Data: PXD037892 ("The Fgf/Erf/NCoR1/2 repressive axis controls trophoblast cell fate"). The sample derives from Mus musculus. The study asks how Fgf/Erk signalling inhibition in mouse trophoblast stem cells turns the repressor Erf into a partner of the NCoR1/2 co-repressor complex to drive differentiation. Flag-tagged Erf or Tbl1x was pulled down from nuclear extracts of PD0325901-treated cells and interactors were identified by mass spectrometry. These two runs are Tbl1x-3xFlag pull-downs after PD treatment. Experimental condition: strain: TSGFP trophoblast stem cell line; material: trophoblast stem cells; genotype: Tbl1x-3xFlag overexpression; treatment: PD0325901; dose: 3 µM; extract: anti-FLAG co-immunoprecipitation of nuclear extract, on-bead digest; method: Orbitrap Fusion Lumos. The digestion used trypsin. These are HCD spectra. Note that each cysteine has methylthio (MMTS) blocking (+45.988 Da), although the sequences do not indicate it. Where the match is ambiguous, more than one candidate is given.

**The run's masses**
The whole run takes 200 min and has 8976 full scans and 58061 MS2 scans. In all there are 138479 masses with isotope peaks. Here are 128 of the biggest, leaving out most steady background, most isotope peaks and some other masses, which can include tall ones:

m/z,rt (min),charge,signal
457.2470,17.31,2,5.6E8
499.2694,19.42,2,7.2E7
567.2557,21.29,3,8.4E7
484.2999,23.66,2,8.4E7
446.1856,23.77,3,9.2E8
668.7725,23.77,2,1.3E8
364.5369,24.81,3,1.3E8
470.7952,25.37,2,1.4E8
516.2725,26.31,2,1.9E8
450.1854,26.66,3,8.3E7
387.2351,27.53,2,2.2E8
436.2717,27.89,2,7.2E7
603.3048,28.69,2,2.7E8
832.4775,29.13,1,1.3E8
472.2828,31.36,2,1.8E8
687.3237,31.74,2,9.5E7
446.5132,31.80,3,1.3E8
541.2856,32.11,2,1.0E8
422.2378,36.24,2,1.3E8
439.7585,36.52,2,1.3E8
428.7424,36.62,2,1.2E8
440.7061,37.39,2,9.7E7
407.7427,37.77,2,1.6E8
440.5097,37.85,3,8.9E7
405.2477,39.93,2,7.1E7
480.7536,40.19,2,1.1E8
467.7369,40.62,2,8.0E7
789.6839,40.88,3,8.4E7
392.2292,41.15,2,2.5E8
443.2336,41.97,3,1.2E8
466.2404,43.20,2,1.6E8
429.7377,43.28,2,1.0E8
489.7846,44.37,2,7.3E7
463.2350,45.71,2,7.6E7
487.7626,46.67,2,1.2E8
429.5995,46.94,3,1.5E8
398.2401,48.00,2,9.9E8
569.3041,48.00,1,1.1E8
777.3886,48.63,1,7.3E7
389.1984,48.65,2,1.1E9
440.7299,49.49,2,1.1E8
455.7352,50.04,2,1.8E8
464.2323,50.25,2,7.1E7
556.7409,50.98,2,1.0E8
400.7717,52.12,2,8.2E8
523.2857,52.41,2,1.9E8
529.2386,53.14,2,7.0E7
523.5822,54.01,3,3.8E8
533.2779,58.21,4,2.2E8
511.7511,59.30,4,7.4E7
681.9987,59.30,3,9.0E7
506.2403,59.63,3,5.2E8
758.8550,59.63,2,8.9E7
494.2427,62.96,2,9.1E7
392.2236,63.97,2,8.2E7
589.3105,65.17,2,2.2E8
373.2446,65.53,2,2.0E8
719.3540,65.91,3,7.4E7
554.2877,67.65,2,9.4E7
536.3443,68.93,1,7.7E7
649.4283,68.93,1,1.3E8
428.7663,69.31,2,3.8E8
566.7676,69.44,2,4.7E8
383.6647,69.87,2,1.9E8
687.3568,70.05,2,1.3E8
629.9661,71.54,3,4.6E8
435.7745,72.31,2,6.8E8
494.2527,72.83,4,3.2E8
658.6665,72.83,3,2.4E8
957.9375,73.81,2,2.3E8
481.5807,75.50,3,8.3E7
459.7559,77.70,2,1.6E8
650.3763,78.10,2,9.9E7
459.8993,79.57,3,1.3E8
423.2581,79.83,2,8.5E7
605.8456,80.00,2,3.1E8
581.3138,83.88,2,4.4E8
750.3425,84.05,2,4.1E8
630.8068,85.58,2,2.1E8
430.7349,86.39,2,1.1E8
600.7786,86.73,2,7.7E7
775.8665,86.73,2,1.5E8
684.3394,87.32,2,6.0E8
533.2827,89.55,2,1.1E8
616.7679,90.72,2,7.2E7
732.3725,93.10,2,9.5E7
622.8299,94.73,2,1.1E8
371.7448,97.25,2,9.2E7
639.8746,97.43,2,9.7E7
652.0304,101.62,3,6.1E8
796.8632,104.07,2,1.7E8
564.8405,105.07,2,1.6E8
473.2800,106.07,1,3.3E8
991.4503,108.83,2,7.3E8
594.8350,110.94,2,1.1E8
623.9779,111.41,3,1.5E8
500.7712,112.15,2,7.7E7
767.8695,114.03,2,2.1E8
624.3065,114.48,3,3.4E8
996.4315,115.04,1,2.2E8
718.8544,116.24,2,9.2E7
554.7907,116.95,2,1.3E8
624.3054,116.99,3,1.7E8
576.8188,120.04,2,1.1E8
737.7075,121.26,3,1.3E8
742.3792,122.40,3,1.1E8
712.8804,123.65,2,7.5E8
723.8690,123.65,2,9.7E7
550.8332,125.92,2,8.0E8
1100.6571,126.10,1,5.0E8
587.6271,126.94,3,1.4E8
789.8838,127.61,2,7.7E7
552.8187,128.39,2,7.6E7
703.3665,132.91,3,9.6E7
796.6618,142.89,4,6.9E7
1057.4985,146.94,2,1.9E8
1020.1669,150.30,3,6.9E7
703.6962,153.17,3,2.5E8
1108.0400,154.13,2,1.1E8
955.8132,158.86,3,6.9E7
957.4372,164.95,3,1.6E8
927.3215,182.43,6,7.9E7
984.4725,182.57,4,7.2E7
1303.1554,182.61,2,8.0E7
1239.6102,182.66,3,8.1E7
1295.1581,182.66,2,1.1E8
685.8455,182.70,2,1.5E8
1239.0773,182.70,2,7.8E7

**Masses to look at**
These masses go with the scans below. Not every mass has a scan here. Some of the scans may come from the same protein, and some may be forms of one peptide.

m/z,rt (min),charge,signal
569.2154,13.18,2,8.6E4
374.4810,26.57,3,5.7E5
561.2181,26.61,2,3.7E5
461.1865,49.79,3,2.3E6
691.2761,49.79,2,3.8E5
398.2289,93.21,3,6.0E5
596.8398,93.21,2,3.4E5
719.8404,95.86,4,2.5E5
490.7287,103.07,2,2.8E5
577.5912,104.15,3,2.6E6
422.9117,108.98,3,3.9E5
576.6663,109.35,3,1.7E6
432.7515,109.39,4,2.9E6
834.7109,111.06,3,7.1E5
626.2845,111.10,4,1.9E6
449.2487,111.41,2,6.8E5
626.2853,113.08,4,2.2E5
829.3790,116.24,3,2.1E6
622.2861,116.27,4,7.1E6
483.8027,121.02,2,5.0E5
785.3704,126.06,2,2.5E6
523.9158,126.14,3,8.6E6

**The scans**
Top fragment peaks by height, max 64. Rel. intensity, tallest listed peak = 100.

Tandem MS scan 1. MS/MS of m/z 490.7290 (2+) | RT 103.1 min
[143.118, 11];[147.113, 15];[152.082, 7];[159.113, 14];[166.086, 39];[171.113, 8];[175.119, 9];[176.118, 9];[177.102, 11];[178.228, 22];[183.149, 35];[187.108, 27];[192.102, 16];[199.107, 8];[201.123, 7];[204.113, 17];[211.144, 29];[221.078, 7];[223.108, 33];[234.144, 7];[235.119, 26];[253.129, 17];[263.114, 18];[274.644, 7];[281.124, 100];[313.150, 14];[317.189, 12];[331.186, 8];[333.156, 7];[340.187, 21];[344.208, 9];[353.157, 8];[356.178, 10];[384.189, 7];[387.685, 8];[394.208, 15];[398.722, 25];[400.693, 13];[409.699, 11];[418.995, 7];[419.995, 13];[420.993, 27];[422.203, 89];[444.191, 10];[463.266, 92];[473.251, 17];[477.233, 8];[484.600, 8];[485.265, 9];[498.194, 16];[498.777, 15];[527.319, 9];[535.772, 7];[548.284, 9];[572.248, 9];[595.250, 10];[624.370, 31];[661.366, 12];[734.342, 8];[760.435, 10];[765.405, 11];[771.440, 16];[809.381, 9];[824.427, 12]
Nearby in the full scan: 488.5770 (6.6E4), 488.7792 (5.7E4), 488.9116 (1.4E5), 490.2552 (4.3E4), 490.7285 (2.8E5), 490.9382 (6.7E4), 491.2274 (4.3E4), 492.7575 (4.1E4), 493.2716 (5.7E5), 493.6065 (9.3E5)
Peak assignments: 159.11 = a2 | 166.09 = y1 | 187.11 = b2 | 223.11 = y2 | 333.16 = y3-H2O
Peptide call: VSPTNMQGF (prob. 0.35)
From: Histone deacetylase 3 (Hdac3, O88895), if the peptide is right

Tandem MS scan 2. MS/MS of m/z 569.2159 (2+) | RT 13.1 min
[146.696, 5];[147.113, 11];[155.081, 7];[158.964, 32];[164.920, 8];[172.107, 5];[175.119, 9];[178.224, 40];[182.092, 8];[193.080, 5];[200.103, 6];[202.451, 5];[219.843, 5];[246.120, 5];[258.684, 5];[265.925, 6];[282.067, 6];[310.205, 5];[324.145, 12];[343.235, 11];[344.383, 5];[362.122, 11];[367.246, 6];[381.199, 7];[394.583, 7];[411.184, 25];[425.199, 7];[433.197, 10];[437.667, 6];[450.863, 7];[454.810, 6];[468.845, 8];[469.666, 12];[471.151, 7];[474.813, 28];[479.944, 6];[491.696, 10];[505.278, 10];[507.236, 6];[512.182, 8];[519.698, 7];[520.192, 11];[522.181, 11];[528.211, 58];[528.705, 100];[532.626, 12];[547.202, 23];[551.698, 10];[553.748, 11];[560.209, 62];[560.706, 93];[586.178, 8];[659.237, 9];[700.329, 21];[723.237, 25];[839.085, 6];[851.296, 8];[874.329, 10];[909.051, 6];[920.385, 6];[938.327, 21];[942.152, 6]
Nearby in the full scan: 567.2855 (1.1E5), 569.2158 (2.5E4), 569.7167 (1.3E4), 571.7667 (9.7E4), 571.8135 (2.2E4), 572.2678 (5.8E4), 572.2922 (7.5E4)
Peak assignments: 172.11 = a2 | 175.12 = y1 | 182.09 = b2-H2O | 200.10 = b2 | 362.12 = y5++ | 437.67 = y7-CH4SO++ | 469.67 = y7++ | 471.15 = y3 | 522.18 = y4-CH4SO | 560.21 = precursor-H2O++ | 560.71 = precursor-NH3++ | 586.18 = y4 | 659.24 = y5-CH4SO | 723.24 = y5 | 851.30 = y6 | 874.33 = y7-CH4SO | 938.33 = y7
Peptide call: QASQHDM[Oxidation]CR (prob. 0.99)
From: Histone deacetylase 3 (Hdac3, O88895)

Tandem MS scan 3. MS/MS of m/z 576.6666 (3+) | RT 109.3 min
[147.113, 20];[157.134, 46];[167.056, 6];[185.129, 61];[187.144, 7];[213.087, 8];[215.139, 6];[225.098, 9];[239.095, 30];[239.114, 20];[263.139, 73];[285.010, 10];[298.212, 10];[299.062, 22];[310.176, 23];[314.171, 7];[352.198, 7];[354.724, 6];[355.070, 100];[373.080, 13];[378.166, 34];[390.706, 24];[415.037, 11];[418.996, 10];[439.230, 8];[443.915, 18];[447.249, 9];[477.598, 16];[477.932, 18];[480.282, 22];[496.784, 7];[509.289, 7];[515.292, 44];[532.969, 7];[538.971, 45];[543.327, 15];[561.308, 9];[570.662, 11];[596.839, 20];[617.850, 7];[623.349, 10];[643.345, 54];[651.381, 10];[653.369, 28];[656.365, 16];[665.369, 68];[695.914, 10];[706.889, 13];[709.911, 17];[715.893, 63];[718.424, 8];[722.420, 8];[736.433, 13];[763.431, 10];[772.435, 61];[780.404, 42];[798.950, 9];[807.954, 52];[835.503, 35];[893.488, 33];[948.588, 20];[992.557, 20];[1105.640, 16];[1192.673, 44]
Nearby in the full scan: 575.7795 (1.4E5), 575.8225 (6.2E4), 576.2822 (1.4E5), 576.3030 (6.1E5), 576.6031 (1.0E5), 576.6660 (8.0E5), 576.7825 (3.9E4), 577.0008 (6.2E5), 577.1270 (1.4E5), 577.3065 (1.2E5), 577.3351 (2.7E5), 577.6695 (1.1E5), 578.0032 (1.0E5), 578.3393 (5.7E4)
Peak assignments: 147.11 = y1 | 157.13 = a2 | 185.13 = b2 | 187.14 = internal LT-CO | 215.14 = internal LT | 225.10 = internal HS | 239.11 = internal TH | 298.21 = b3 | 310.18 = y2 | 352.20 = internal LTH | 390.71 = y6++ | 439.23 = internal LTHS | 447.25 = y7++ | 477.60 = y12+++ | 477.93 = y12+++ 13C | 480.28 = y4 | 496.78 = y8++ | 515.29 = y13+++ | 538.97 = y14+++ | 543.33 = b10++ | 570.66 = precursor-H2O+++ | 596.84 = y10++ | 623.35 = b6 | 643.35 = y5 | 653.37 = b12++ | 656.37 = y11-H2O++ | 665.37 = y11++ | 706.89 = y12-H2O++ | 709.91 = b13++ | 715.89 = y12++ | 718.42 = b7-H2O | 736.43 = b7 | 763.43 = y13-H2O++ | 772.44 = y13++ | 780.40 = y6 | 798.95 = y14-H2O++ | 807.95 = y14++ | 835.50 = b8 | 893.49 = y7 | 948.59 = b9 | 992.56 = y8 | 1105.64 = y9 | 1192.67 = y10
Peptide call: LALTHSLVLHYGLYK (prob. 0.99)
From: Histone deacetylase 3 (Hdac3, O88895)

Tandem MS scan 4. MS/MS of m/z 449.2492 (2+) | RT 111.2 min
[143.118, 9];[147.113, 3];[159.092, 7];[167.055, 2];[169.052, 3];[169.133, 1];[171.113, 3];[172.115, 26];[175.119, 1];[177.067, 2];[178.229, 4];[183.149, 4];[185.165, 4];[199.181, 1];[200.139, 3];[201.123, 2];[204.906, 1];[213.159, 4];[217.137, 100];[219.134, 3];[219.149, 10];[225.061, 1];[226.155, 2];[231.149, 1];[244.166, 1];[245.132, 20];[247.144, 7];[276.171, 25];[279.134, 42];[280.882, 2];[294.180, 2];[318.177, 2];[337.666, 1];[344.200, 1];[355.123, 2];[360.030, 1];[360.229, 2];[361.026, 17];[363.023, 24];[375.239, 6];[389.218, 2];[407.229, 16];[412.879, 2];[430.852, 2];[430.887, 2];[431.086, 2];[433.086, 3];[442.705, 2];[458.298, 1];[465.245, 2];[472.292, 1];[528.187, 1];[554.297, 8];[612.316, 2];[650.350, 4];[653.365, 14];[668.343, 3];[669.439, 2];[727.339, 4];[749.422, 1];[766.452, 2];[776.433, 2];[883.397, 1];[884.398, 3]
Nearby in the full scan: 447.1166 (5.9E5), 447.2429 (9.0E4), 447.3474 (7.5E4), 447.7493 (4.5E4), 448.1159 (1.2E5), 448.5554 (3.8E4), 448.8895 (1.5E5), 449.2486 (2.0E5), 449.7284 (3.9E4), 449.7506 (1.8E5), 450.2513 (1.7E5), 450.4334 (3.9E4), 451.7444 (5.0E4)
Peak assignments: 185.17 = internal IV-CO | 213.16 = internal IV | 217.14 = a2 | 219.15 = internal VF-CO | 226.16 = internal KP | 245.13 = b2 | 247.14 = internal VF | 276.17 = internal FK | 279.13 = y2 | 344.20 = b3 | 360.23 = internal IVF | 375.24 = internal VFK | 389.22 = y3-H2O | 407.23 = y3 | 472.29 = internal VFKP | 554.30 = y4 | 653.37 = y5 | 749.42 = y6-NH3 | 766.45 = y6
Peptide call: MIVFKPY (prob. 0.98)
From: Histone deacetylase 3 (Hdac3, O88895)

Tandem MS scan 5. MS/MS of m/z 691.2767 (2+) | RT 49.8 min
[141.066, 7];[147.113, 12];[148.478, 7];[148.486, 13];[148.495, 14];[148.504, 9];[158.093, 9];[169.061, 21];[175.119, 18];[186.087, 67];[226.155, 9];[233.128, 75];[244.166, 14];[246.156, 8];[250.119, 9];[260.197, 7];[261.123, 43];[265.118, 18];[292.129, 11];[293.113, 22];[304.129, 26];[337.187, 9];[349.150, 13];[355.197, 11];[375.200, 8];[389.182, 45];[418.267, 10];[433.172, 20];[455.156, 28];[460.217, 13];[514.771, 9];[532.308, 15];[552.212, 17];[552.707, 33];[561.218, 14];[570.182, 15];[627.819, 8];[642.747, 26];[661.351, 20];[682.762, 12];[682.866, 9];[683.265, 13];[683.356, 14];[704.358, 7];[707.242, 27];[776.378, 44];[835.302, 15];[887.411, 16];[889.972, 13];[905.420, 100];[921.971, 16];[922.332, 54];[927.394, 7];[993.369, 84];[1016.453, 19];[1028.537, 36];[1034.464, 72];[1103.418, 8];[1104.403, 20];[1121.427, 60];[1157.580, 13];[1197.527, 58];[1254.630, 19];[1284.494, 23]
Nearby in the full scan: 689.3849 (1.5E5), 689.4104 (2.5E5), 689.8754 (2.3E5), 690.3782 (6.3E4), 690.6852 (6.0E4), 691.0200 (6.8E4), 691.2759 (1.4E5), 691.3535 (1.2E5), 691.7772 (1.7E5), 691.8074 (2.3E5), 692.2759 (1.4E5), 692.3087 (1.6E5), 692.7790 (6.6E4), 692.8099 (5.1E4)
Peak assignments: 158.09 = y1-NH3 | 175.12 = y1 | 233.13 = a2 | 261.12 = b2 | 292.13 = internal YQ | 389.18 = b3 | 455.16 = y3 | 460.22 = b4 | 552.21 = y9-H2O++ | 552.71 = y9-NH3++ | 561.22 = y9++ | 570.18 = y4 | 642.75 = y10++ | 682.76 = precursor-NH3++ | 683.27 = precursor-NH3++ 13C | 707.24 = y5 | 835.30 = y6 | 922.33 = y7 | 927.39 = b8 | 993.37 = y8 | 1103.42 = y9-H2O | 1104.40 = y9-NH3 | 1121.43 = y9 | 1284.49 = y10
Peptide call: PYQASQHDMCR (prob. 0.99)
From: Histone deacetylase 3 (Hdac3, O88895)

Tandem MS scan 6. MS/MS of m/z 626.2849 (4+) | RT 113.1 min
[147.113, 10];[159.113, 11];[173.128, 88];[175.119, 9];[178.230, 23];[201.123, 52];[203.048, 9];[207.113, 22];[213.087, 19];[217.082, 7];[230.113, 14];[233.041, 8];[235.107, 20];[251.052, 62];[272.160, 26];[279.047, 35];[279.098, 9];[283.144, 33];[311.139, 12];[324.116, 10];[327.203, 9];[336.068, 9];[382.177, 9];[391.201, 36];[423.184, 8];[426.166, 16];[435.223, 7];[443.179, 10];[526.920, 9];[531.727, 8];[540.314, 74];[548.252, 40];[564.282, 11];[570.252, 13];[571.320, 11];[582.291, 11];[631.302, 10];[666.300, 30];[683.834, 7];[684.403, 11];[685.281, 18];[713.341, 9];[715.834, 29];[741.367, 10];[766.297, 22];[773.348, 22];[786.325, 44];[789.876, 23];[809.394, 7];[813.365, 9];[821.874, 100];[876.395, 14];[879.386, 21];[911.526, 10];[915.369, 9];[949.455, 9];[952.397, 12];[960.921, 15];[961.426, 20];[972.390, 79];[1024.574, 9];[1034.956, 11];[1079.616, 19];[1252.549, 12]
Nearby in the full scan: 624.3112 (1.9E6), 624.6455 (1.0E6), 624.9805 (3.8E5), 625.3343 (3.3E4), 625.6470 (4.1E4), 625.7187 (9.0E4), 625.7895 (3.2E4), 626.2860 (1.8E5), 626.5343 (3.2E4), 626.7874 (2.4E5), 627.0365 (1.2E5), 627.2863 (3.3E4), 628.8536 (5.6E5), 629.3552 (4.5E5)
Peak assignments: 147.11 = y1 | 173.13 = a2 | 201.12 = b2 | 207.11 = internal AY-CO | 213.09 = internal DP | 235.11 = internal AY | 272.16 = b3 | 279.10 = internal YD | 283.14 = internal YF-CO | 311.14 = internal YF | 327.20 = y3-CH4SO | 382.18 = internal AYF | 391.20 = y3 | 426.17 = internal FYD | 435.22 = b4 | 548.25 = y15+++ | 564.28 = b5-H2O | 582.29 = b5 | 666.30 = y12++ | 683.83 = y13-CH4SO++ | 713.34 = y7 | 715.83 = y13++ | 773.35 = y14++ | 789.88 = y15-CH4SO++ | 813.37 = y15-NH3++ | 821.87 = y15++ | 876.40 = y8 | 879.39 = y16++ | 952.40 = y17-NH3++ | 960.92 = y17++ | 961.43 = y17++ 13C
Peptide call: TVAYFYDPDVGNFHYGAGHPM[Oxidation]K (prob. 0.95)
From: Histone deacetylase 3 (Hdac3, O88895)

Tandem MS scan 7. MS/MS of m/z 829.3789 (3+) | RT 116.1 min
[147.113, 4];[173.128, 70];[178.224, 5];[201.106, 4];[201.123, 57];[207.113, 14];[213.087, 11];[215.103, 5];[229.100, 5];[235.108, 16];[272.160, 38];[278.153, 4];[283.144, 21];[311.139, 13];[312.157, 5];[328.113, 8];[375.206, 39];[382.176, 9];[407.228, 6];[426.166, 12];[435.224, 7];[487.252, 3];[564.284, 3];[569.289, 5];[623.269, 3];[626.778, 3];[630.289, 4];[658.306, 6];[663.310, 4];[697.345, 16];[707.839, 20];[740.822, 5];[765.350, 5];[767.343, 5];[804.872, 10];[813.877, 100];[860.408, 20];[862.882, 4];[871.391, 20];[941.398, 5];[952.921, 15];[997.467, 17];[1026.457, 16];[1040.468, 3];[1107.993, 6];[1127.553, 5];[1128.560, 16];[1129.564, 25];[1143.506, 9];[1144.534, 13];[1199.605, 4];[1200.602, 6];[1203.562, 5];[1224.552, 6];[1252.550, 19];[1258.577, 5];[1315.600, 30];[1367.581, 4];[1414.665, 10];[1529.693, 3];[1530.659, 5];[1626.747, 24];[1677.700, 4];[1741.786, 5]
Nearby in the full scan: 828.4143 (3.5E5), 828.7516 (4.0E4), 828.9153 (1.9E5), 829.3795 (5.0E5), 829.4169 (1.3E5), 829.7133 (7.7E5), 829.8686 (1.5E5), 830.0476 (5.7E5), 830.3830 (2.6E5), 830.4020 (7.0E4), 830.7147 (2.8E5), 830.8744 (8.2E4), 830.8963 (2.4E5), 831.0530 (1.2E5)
Relative to scan 6, the neutral mass is about 16.00 Da lighter. Shared peaks include that scan's b2, b3, b4 and y1. Shifted by that mass, divided by the ion's charge: scan 6's y3 to 375.21, y7 to 697.35, y8 to 860.41, y12++ to 658.31, y13++ to 707.84.
Peak assignments: 147.11 = y1 | 173.13 = a2 | 201.11 = internal PM-CO | 201.12 = b2 | 207.11 = internal AY-CO | 213.09 = internal DP | 215.10 = internal DV | 229.10 = internal PM | 235.11 = internal AY | 272.16 = b3 | 278.15 = y2 | 283.14 = internal YF-CO | 311.14 = internal YF | 312.16 = internal PDV | 328.11 = internal DPD | 375.21 = y3 | 382.18 = internal AYF | 407.23 = a4 | 426.17 = internal FYD | 435.22 = b4 | 564.28 = b5-H2O | 569.29 = y5 | 630.29 = internal PDVGNF | 658.31 = y12++ | 697.35 = y7 | 707.84 = y13++ | 765.35 = y14++ | 860.41 = y8 | 862.88 = y16-NH3++ | 871.39 = y16++ | 952.92 = y17++ | 997.47 = y9 | 1026.46 = y18++ | 1107.99 = y19++ | 1143.51 = y20++ | 1144.53 = y10 | 1258.58 = y11 | 1315.60 = y12 | 1414.67 = y13 | 1529.69 = y14 | 1741.79 = y16
Peptide call: TVAYFYDPDVGNFHYGAGHPMK (prob. 0.99)
From: Histone deacetylase 3 (Hdac3, O88895)

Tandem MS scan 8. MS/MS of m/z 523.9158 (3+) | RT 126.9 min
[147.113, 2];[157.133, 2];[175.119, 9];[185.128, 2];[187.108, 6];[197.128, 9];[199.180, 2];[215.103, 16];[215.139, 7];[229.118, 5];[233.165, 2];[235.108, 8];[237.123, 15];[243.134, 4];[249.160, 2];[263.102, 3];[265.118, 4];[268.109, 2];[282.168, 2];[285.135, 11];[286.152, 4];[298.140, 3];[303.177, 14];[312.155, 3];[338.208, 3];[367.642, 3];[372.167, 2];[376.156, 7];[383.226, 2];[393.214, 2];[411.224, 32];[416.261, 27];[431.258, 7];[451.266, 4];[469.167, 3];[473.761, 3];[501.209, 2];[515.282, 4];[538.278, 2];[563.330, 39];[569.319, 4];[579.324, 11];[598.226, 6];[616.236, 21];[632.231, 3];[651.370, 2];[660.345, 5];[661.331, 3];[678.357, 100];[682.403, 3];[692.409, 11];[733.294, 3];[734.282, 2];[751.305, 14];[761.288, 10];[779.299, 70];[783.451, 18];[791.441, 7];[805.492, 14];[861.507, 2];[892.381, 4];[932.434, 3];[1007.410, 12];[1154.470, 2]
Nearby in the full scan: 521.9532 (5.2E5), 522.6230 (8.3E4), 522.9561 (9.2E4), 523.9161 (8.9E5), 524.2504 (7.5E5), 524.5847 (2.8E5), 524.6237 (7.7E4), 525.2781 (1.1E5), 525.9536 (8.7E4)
Peak assignments: 175.12 = y1 | 229.12 = internal ID | 235.11 = internal DF-CO | 263.10 = internal DF | 282.17 = y4++ | 285.14 = b2 | 286.15 = y2-NH3 | 303.18 = y2 | 372.17 = b3 | 416.26 = y3 | 469.17 = internal HSED | 501.21 = b4 | 563.33 = y4 | 598.23 = b5-H2O | 616.24 = b5 | 660.35 = y5-H2O | 661.33 = y5-NH3 | 678.36 = y5 | 751.31 = a6 | 761.29 = b6-H2O | 779.30 = b6 | 791.44 = y6 | 892.38 = b7 | 1007.41 = b8 | 1154.47 = b9
Peptide call: FHSEDYIDFLQR (prob. 0.99)
From: Histone deacetylase 3 (Hdac3, O88895)

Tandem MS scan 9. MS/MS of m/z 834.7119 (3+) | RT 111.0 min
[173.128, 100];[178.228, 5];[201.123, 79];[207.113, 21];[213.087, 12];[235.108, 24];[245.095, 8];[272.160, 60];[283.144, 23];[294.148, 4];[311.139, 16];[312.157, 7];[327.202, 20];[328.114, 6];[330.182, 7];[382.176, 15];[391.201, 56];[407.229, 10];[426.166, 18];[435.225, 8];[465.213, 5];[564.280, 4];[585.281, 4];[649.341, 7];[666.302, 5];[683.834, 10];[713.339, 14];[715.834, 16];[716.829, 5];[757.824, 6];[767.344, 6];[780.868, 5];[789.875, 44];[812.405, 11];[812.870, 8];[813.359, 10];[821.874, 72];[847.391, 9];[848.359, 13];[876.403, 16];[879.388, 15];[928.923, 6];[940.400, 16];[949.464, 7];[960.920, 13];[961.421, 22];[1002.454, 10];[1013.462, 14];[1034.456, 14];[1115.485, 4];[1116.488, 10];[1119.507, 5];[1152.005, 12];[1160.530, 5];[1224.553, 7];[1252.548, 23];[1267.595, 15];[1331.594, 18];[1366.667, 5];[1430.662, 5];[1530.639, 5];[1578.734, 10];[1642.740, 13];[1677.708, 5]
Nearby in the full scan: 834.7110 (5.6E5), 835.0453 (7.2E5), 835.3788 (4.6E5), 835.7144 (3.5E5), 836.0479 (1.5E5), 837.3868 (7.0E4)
Same neutral mass as scan 6, at another charge, but 2 min earlier. Recurring here: scan 6's y3, y7, y8, y12++, y13++, y15++, y16++ and y17++.
Peak assignments: 173.13 = a2 | 201.12 = b2 | 207.11 = internal AY-CO | 213.09 = internal DP | 235.11 = internal AY | 245.10 = internal PM[Oxidation] | 272.16 = b3 | 283.14 = internal YF-CO | 294.15 = y2 | 311.14 = internal YF | 312.16 = internal PDV | 327.20 = y3-CH4SO | 328.11 = internal DPD | 382.18 = internal AYF | 391.20 = y3 | 407.23 = a4 | 426.17 = internal FYD | 435.23 = b4 | 564.28 = b5-H2O | 585.28 = y5 | 649.34 = y7-CH4SO | 666.30 = y12++ | 683.83 = y13-CH4SO++ | 713.34 = y7 | 715.83 = y13++ | 789.88 = y15-CH4SO++ | 812.41 = y8-CH4SO | 812.87 = y15-H2O++ | 813.36 = y15-NH3++ | 821.87 = y15++ | 847.39 = y16-CH4SO++ | 876.40 = y8 | 879.39 = y16++ | 928.92 = y17-CH4SO++ | 949.46 = y9-CH4SO | 960.92 = y17++ | 961.42 = y17++ 13C | 1002.45 = y18-CH4SO++ | 1013.46 = y9 | 1034.46 = y18++ | 1160.53 = y10 | 1267.60 = y12-CH4SO | 1331.59 = y12 | 1366.67 = y13-CH4SO | 1430.66 = y13 | 1578.73 = y15-CH4SO | 1642.74 = y15
Peptide call: TVAYFYDPDVGNFHYGAGHPM[Oxidation]K (prob. 0.98)
From: Histone deacetylase 3 (Hdac3, O88895)

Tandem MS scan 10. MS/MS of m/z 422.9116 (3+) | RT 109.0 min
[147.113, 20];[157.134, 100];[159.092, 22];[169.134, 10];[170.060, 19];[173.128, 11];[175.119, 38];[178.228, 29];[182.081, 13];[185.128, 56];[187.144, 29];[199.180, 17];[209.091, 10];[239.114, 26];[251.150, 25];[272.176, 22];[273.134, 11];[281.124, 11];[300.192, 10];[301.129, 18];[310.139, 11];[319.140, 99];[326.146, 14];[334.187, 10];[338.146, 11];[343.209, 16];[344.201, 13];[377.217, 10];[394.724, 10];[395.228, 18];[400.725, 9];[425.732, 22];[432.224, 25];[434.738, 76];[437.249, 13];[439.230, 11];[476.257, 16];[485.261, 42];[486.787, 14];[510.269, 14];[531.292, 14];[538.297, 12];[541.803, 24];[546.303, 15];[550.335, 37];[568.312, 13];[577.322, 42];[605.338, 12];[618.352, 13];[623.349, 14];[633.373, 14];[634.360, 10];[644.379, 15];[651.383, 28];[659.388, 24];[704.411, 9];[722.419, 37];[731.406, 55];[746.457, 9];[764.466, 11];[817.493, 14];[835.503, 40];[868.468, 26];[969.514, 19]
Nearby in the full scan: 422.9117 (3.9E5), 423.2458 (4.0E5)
Against scan 3, the neutral mass is about 461.26 Da lighter. The peaks in common include scan 3's b2, b6 and b8. Moved by the same mass: scan 3's y5 to 182.08 (y1 here), y6 to 319.14 (y2 here), y7 to 432.22 (y3 here), y8 to 531.29 (y4 here), y9 to 644.38 (y5 here).
Peak assignments: 157.13 = a2 | 182.08 = y1 | 185.13 = b2 | 239.11 = internal TH | 251.15 = internal LH | 300.19 = internal SLV | 301.13 = y2-H2O | 319.14 = y2 | 326.15 = internal THS | 425.73 = y7-H2O++ | 432.22 = y3 | 434.74 = y7++ | 437.25 = internal HSLV | 439.23 = internal LTHS | 476.26 = y8-H2O++ | 485.26 = y8++ | 531.29 = y4 | 541.80 = y9++ | 568.31 = y10-H2O++ | 577.32 = y10++ | 605.34 = b6-H2O | 623.35 = b6 | 644.38 = y5 | 731.41 = y6 | 817.49 = b8-H2O | 835.50 = b8 | 868.47 = y7 | 969.51 = y8
Peptide call: LALTHSLVLHY (prob. 0.99)
From: Histone deacetylase 3 (Hdac3, O88895)

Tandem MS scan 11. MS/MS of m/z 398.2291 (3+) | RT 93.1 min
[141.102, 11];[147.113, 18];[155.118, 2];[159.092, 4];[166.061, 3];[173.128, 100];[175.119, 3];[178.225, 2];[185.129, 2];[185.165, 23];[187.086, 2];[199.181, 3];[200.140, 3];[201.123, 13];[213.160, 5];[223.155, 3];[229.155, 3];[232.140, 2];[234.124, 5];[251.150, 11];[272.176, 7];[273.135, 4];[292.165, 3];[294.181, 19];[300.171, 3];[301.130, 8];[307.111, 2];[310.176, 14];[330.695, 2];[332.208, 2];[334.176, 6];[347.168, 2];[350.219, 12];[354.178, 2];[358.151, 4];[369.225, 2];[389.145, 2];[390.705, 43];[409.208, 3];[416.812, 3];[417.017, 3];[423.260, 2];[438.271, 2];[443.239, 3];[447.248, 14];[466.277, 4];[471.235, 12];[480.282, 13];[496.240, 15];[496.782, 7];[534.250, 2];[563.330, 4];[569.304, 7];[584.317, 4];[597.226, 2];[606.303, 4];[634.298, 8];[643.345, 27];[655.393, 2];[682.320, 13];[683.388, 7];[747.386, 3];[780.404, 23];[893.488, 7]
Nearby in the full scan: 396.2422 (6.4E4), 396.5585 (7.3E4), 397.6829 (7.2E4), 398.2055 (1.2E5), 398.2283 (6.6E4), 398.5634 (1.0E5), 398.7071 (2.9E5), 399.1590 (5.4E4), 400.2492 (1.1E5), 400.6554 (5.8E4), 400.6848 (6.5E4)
Relative to scan 3, this peptide measures about 535.31 Da lighter. Shared peaks include scan 3's y2, y4, y5, y6, y6++, y7, y7++ and y8++. Moved by the same mass: scan 3's b7 to 201.12 (b2 here).
Peak assignments: 147.11 = y1 | 173.13 = a2 | 185.17 = internal LV-CO | 201.12 = b2 | 213.16 = internal LV | 223.16 = internal LH-CO | 251.15 = internal LH | 273.14 = internal HY-CO | 292.17 = y2-H2O | 301.13 = internal HY | 310.18 = y2 | 334.18 = internal YGL | 350.22 = internal VLH | 358.15 = internal HYG | 390.71 = y6++ | 423.26 = y3 | 447.25 = y7++ | 471.24 = internal LHYG | 480.28 = y4 | 496.78 = y8++ | 643.35 = y5 | 780.40 = y6 | 893.49 = y7
Peptide call: SLVLHYGLYK (prob. 0.99)
From: Histone deacetylase 3 (Hdac3, O88895)

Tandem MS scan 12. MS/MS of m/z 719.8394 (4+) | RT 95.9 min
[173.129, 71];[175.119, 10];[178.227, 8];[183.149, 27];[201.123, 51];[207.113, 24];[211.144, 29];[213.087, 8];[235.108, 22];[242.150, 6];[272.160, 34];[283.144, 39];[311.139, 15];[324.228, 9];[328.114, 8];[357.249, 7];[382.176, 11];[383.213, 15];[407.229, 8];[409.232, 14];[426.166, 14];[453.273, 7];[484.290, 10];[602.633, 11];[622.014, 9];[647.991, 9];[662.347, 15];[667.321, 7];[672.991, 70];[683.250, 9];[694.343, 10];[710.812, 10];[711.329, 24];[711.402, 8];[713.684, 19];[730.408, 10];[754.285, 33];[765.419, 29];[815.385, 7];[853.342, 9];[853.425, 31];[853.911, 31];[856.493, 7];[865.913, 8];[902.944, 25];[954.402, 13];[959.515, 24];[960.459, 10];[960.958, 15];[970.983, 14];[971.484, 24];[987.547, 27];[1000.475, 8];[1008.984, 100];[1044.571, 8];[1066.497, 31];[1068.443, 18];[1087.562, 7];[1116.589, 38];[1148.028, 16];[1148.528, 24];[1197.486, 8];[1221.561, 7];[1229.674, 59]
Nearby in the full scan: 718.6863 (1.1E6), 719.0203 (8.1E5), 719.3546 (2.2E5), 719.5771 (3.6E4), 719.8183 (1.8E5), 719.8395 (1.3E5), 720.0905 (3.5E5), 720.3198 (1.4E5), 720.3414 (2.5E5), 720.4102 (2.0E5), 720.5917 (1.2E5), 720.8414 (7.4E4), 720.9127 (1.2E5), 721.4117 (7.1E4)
Against scan 7, the neutral mass is about 390.21 Da heavier. Shared peaks include scan 7's b2 and b3. Moved by the same mass, divided by the ion's charge: scan 7's y3 to 765.42 (y6 here), y7 to 1087.56 (y10 here), y13++ to 902.94 (y16++ here), y14++ to 960.46 (y17++ here), y16++ to 1066.50 (y19++ here).
Peak assignments: 173.13 = a2 | 175.12 = y1 | 201.12 = b2 | 207.11 = internal AY-CO | 213.09 = internal DP | 235.11 = internal AY | 272.16 = b3 | 283.14 = internal YF-CO | 311.14 = internal YF | 328.11 = internal DPD | 382.18 = internal AYF | 383.21 = y6++ | 409.23 = y3 | 426.17 = internal FYD | 672.99 = y18+++ | 694.34 = y12++ | 711.33 = y19+++ | 765.42 = y6 | 902.94 = y16++ | 960.46 = y17++ | 960.96 = y17++ 13C | 1000.48 = y18-NH3++ | 1008.98 = y18++ | 1066.50 = y19++ | 1087.56 = y10 | 1148.03 = y20++ | 1148.53 = y20++ 13C | 1221.56 = y21++
Peptide call: TVAYFYDPDVGNFHYGAGHPMKPHR (prob. 0.99)
From: Histone deacetylase 3 (Hdac3, O88895)

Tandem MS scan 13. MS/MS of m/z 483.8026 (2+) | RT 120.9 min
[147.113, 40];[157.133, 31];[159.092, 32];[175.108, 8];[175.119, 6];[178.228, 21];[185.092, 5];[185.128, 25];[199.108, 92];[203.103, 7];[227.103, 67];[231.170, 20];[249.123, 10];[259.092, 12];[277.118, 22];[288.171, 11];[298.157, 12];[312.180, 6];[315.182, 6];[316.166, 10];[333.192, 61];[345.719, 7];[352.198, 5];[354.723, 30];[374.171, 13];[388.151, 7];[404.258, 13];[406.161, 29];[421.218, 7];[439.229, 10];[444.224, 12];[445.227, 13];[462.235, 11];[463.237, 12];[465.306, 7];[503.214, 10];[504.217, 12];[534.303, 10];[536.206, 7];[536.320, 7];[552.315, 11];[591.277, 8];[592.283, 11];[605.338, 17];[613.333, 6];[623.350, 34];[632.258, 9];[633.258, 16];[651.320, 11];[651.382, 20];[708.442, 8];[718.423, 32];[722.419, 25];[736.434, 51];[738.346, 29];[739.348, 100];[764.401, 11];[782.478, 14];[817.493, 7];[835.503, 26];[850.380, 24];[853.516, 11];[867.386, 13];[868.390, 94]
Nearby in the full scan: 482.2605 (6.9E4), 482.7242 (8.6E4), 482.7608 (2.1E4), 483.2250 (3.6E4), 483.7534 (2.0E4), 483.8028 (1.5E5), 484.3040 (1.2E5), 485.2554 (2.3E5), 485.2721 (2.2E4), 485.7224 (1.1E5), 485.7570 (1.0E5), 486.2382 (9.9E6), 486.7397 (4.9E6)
Against scan 10, this peptide measures about 300.12 Da lighter. The peaks in common include scan 10's b2, b6 and b8. Shifted by that mass: scan 10's y4 to 231.17 (y2 here).
Peak assignments: 157.13 = a2 | 185.13 = b2 | 231.17 = y2 | 312.18 = b6++ | 352.20 = internal LTH | 439.23 = internal LTHS | 536.32 = b5 | 605.34 = b6-H2O | 623.35 = b6 | 651.38 = y6-H2O | 708.44 = a7 | 718.42 = b7-H2O | 736.43 = b7 | 782.48 = y7 | 817.49 = b8-H2O | 835.50 = b8 | 853.52 = y8
Peptide call: LALTHSLVL (prob. 0.99)
From: Histone deacetylase 3 (Hdac3, O88895)

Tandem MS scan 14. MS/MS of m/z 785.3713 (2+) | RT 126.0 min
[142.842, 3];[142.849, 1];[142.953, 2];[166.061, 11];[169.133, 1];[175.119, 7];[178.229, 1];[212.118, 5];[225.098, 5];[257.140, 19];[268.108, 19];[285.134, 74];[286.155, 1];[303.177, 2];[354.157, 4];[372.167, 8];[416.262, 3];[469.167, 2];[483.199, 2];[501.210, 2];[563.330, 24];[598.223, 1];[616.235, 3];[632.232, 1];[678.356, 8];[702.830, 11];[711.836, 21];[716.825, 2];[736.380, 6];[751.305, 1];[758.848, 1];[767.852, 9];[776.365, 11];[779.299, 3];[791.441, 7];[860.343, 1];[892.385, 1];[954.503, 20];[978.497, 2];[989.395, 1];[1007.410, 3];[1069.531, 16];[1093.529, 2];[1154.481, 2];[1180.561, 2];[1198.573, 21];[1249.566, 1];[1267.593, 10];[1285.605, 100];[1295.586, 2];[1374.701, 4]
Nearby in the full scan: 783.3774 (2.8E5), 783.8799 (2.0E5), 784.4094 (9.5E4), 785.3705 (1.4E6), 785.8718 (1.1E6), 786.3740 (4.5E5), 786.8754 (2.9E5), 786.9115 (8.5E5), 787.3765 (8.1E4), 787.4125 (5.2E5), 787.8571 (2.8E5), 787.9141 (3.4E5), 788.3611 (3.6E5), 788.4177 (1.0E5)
The same neutral mass as scan 8, in a different charge state. Recurring here: that scan's b8, b9, y1, y2, y3, y4, y5 and y6.
Peak assignments: 175.12 = y1 | 225.10 = internal HS | 257.14 = a2 | 285.13 = b2 | 303.18 = y2 | 354.16 = b3-H2O | 372.17 = b3 | 416.26 = y3 | 469.17 = internal HSED | 483.20 = b4-H2O | 501.21 = b4 | 563.33 = y4 | 598.22 = b5-H2O | 616.24 = b5 | 678.36 = y5 | 702.83 = y11-H2O++ | 711.84 = y11++ | 751.31 = a6 | 776.37 = precursor-H2O++ | 779.30 = b6 | 791.44 = y6 | 892.39 = b7 | 954.50 = y7 | 989.40 = b8-H2O | 1007.41 = b8 | 1069.53 = y8 | 1154.48 = b9 | 1180.56 = y9-H2O | 1198.57 = y9 | 1267.59 = y10-H2O | 1285.61 = y10
Peptide call: FHSEDYIDFLQR (prob. 0.99)
From: Histone deacetylase 3 (Hdac3, O88895)

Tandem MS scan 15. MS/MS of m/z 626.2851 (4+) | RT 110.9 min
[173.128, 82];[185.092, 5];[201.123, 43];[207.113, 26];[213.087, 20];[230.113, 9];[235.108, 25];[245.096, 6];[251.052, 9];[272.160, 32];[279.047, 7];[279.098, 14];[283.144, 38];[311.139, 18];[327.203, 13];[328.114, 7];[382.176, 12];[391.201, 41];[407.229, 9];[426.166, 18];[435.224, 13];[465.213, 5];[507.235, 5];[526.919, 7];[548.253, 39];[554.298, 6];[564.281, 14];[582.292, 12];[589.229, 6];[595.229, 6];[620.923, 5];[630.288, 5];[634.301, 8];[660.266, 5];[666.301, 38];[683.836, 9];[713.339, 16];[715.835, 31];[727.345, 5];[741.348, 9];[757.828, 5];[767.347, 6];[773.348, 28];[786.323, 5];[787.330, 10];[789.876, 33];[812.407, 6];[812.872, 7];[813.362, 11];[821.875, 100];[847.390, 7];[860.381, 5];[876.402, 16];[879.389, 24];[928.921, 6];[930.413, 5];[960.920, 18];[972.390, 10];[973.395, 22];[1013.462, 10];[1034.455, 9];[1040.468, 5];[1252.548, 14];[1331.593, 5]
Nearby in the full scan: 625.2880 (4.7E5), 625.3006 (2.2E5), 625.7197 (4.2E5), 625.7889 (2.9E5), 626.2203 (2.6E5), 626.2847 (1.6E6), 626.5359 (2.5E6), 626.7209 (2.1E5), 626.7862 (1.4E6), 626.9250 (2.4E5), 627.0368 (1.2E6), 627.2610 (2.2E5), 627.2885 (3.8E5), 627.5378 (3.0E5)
Same precursor as scan 6, but 2 min earlier. Shared peaks include that scan's y8, y12++, y13++, y14++, y15++, y15+++, y16++ and y17++.
Peak assignments: 173.13 = a2 | 185.09 = internal DP-CO | 201.12 = b2 | 207.11 = internal AY-CO | 213.09 = internal DP | 235.11 = internal AY | 245.10 = internal PM[Oxidation] | 272.16 = b3 | 279.10 = internal YD | 283.14 = internal YF-CO | 311.14 = internal YF | 327.20 = y3-CH4SO | 328.11 = internal DPD | 382.18 = internal AYF | 391.20 = y3 | 407.23 = a4 | 426.17 = internal FYD | 435.22 = b4 | 507.24 = y9++ | 548.25 = y15+++ | 554.30 = a5 | 564.28 = b5-H2O | 582.29 = b5 | 589.23 = internal YFYD | 630.29 = internal PDVGNF | 634.30 = y12-CH4SO++ | 666.30 = y12++ | 683.84 = y13-CH4SO++ | 713.34 = y7 | 715.84 = y13++ | 727.35 = b6-H2O | 741.35 = y14-CH4SO++ | 773.35 = y14++ | 789.88 = y15-CH4SO++ | 812.41 = y8-CH4SO | 812.87 = y15-H2O++ | 813.36 = y15-NH3++ | 821.88 = y15++ | 847.39 = y16-CH4SO++ | 860.38 = b7 | 876.40 = y8 | 879.39 = y16++ | 928.92 = y17-CH4SO++ | 960.92 = y17++ | 1013.46 = y9 | 1034.46 = y18++ | 1331.59 = y12
Peptide call: TVAYFYDPDVGNFHYGAGHPM[Oxidation]K (prob. 0.95); TVAYFYDPDVGNFHYGAGHP[Oxidation]MK (prob. 0.05)
From: Histone deacetylase 3 (Hdac3, O88895)

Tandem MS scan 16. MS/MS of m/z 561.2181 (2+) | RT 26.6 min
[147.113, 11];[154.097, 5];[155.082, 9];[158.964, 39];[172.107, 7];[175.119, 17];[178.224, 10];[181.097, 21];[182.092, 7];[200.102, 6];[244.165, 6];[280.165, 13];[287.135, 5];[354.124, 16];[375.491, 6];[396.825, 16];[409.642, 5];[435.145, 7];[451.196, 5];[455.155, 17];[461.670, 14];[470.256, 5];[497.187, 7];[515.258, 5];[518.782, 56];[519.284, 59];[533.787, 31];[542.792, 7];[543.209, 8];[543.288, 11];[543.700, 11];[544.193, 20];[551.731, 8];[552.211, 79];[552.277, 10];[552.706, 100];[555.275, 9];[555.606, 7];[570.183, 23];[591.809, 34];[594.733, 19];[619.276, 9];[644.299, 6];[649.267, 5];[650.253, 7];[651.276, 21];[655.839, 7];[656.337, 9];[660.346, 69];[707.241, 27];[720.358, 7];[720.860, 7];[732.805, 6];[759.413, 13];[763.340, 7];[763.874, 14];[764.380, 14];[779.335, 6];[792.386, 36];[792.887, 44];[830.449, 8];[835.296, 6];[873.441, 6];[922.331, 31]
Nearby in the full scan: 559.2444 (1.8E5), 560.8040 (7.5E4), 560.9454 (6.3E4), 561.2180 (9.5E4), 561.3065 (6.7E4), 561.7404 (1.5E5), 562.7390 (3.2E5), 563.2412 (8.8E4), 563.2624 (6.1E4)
Relative to scan 2, this peptide measures about 16.00 Da lighter. Shared peaks include that scan's b2 and y1. Shifted by that mass, divided by the ion's charge: that scan's y3 to 455.16, y4 to 570.18, y5 to 707.24, y5++ to 354.12, y6 to 835.30.
Peak assignments: 172.11 = a2 | 175.12 = y1 | 182.09 = b2-H2O | 200.10 = b2 | 287.14 = b3 | 354.12 = y5++ | 409.64 = y6-NH3++ | 455.16 = y3 | 461.67 = y7++ | 497.19 = y8++ | 552.21 = precursor-H2O++ | 552.71 = precursor-NH3++ | 570.18 = y4 | 649.27 = b6-H2O | 650.25 = b6-NH3 | 707.24 = y5 | 835.30 = y6 | 922.33 = y7
Peptide call: QASQHDMCR (prob. 0.99)
From: Histone deacetylase 3 (Hdac3, O88895)

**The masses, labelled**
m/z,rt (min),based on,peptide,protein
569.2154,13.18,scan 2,QASQHDM[Oxidation]CR,Hdac3
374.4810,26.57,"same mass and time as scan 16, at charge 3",QASQHDMCR,Hdac3
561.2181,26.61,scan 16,QASQHDMCR,Hdac3
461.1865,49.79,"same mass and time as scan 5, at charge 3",PYQASQHDMCR,Hdac3
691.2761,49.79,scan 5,PYQASQHDMCR,Hdac3
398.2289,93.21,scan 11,SLVLHYGLYK,Hdac3
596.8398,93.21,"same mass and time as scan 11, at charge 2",SLVLHYGLYK,Hdac3
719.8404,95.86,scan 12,TVAYFYDPDVGNFHYGAGHPMKPHR,Hdac3
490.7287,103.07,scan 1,VSPTNMQGF (only a guess),"Hdac3, if the peptide is right"
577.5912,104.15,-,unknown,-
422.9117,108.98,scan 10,LALTHSLVLHY,Hdac3
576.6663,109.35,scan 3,LALTHSLVLHYGLYK,Hdac3
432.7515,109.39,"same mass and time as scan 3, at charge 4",LALTHSLVLHYGLYK,Hdac3
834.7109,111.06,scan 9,TVAYFYDPDVGNFHYGAGHPM[Oxidation]K,Hdac3
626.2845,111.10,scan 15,TVAYFYDPDVGNFHYGAGHPM[Oxidation]K (site uncertain),Hdac3
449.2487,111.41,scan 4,MIVFKPY,Hdac3
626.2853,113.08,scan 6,TVAYFYDPDVGNFHYGAGHPM[Oxidation]K,Hdac3
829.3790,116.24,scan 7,TVAYFYDPDVGNFHYGAGHPMK,Hdac3
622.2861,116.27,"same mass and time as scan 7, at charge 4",TVAYFYDPDVGNFHYGAGHPMK,Hdac3
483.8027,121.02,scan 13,LALTHSLVL,Hdac3
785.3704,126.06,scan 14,FHSEDYIDFLQR,Hdac3
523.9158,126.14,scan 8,FHSEDYIDFLQR,Hdac3

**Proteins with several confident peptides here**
- Scans 2, 3, 4, 5, 6, 7, 8, 9, 10, 11, 12, 13, 14, 15 and 16: 10 peptides of Histone deacetylase 3 (Hdac3, O88895). These scans cover residues 4-43 and 45-72 of its 428 residues. Scan 1 may belong here too.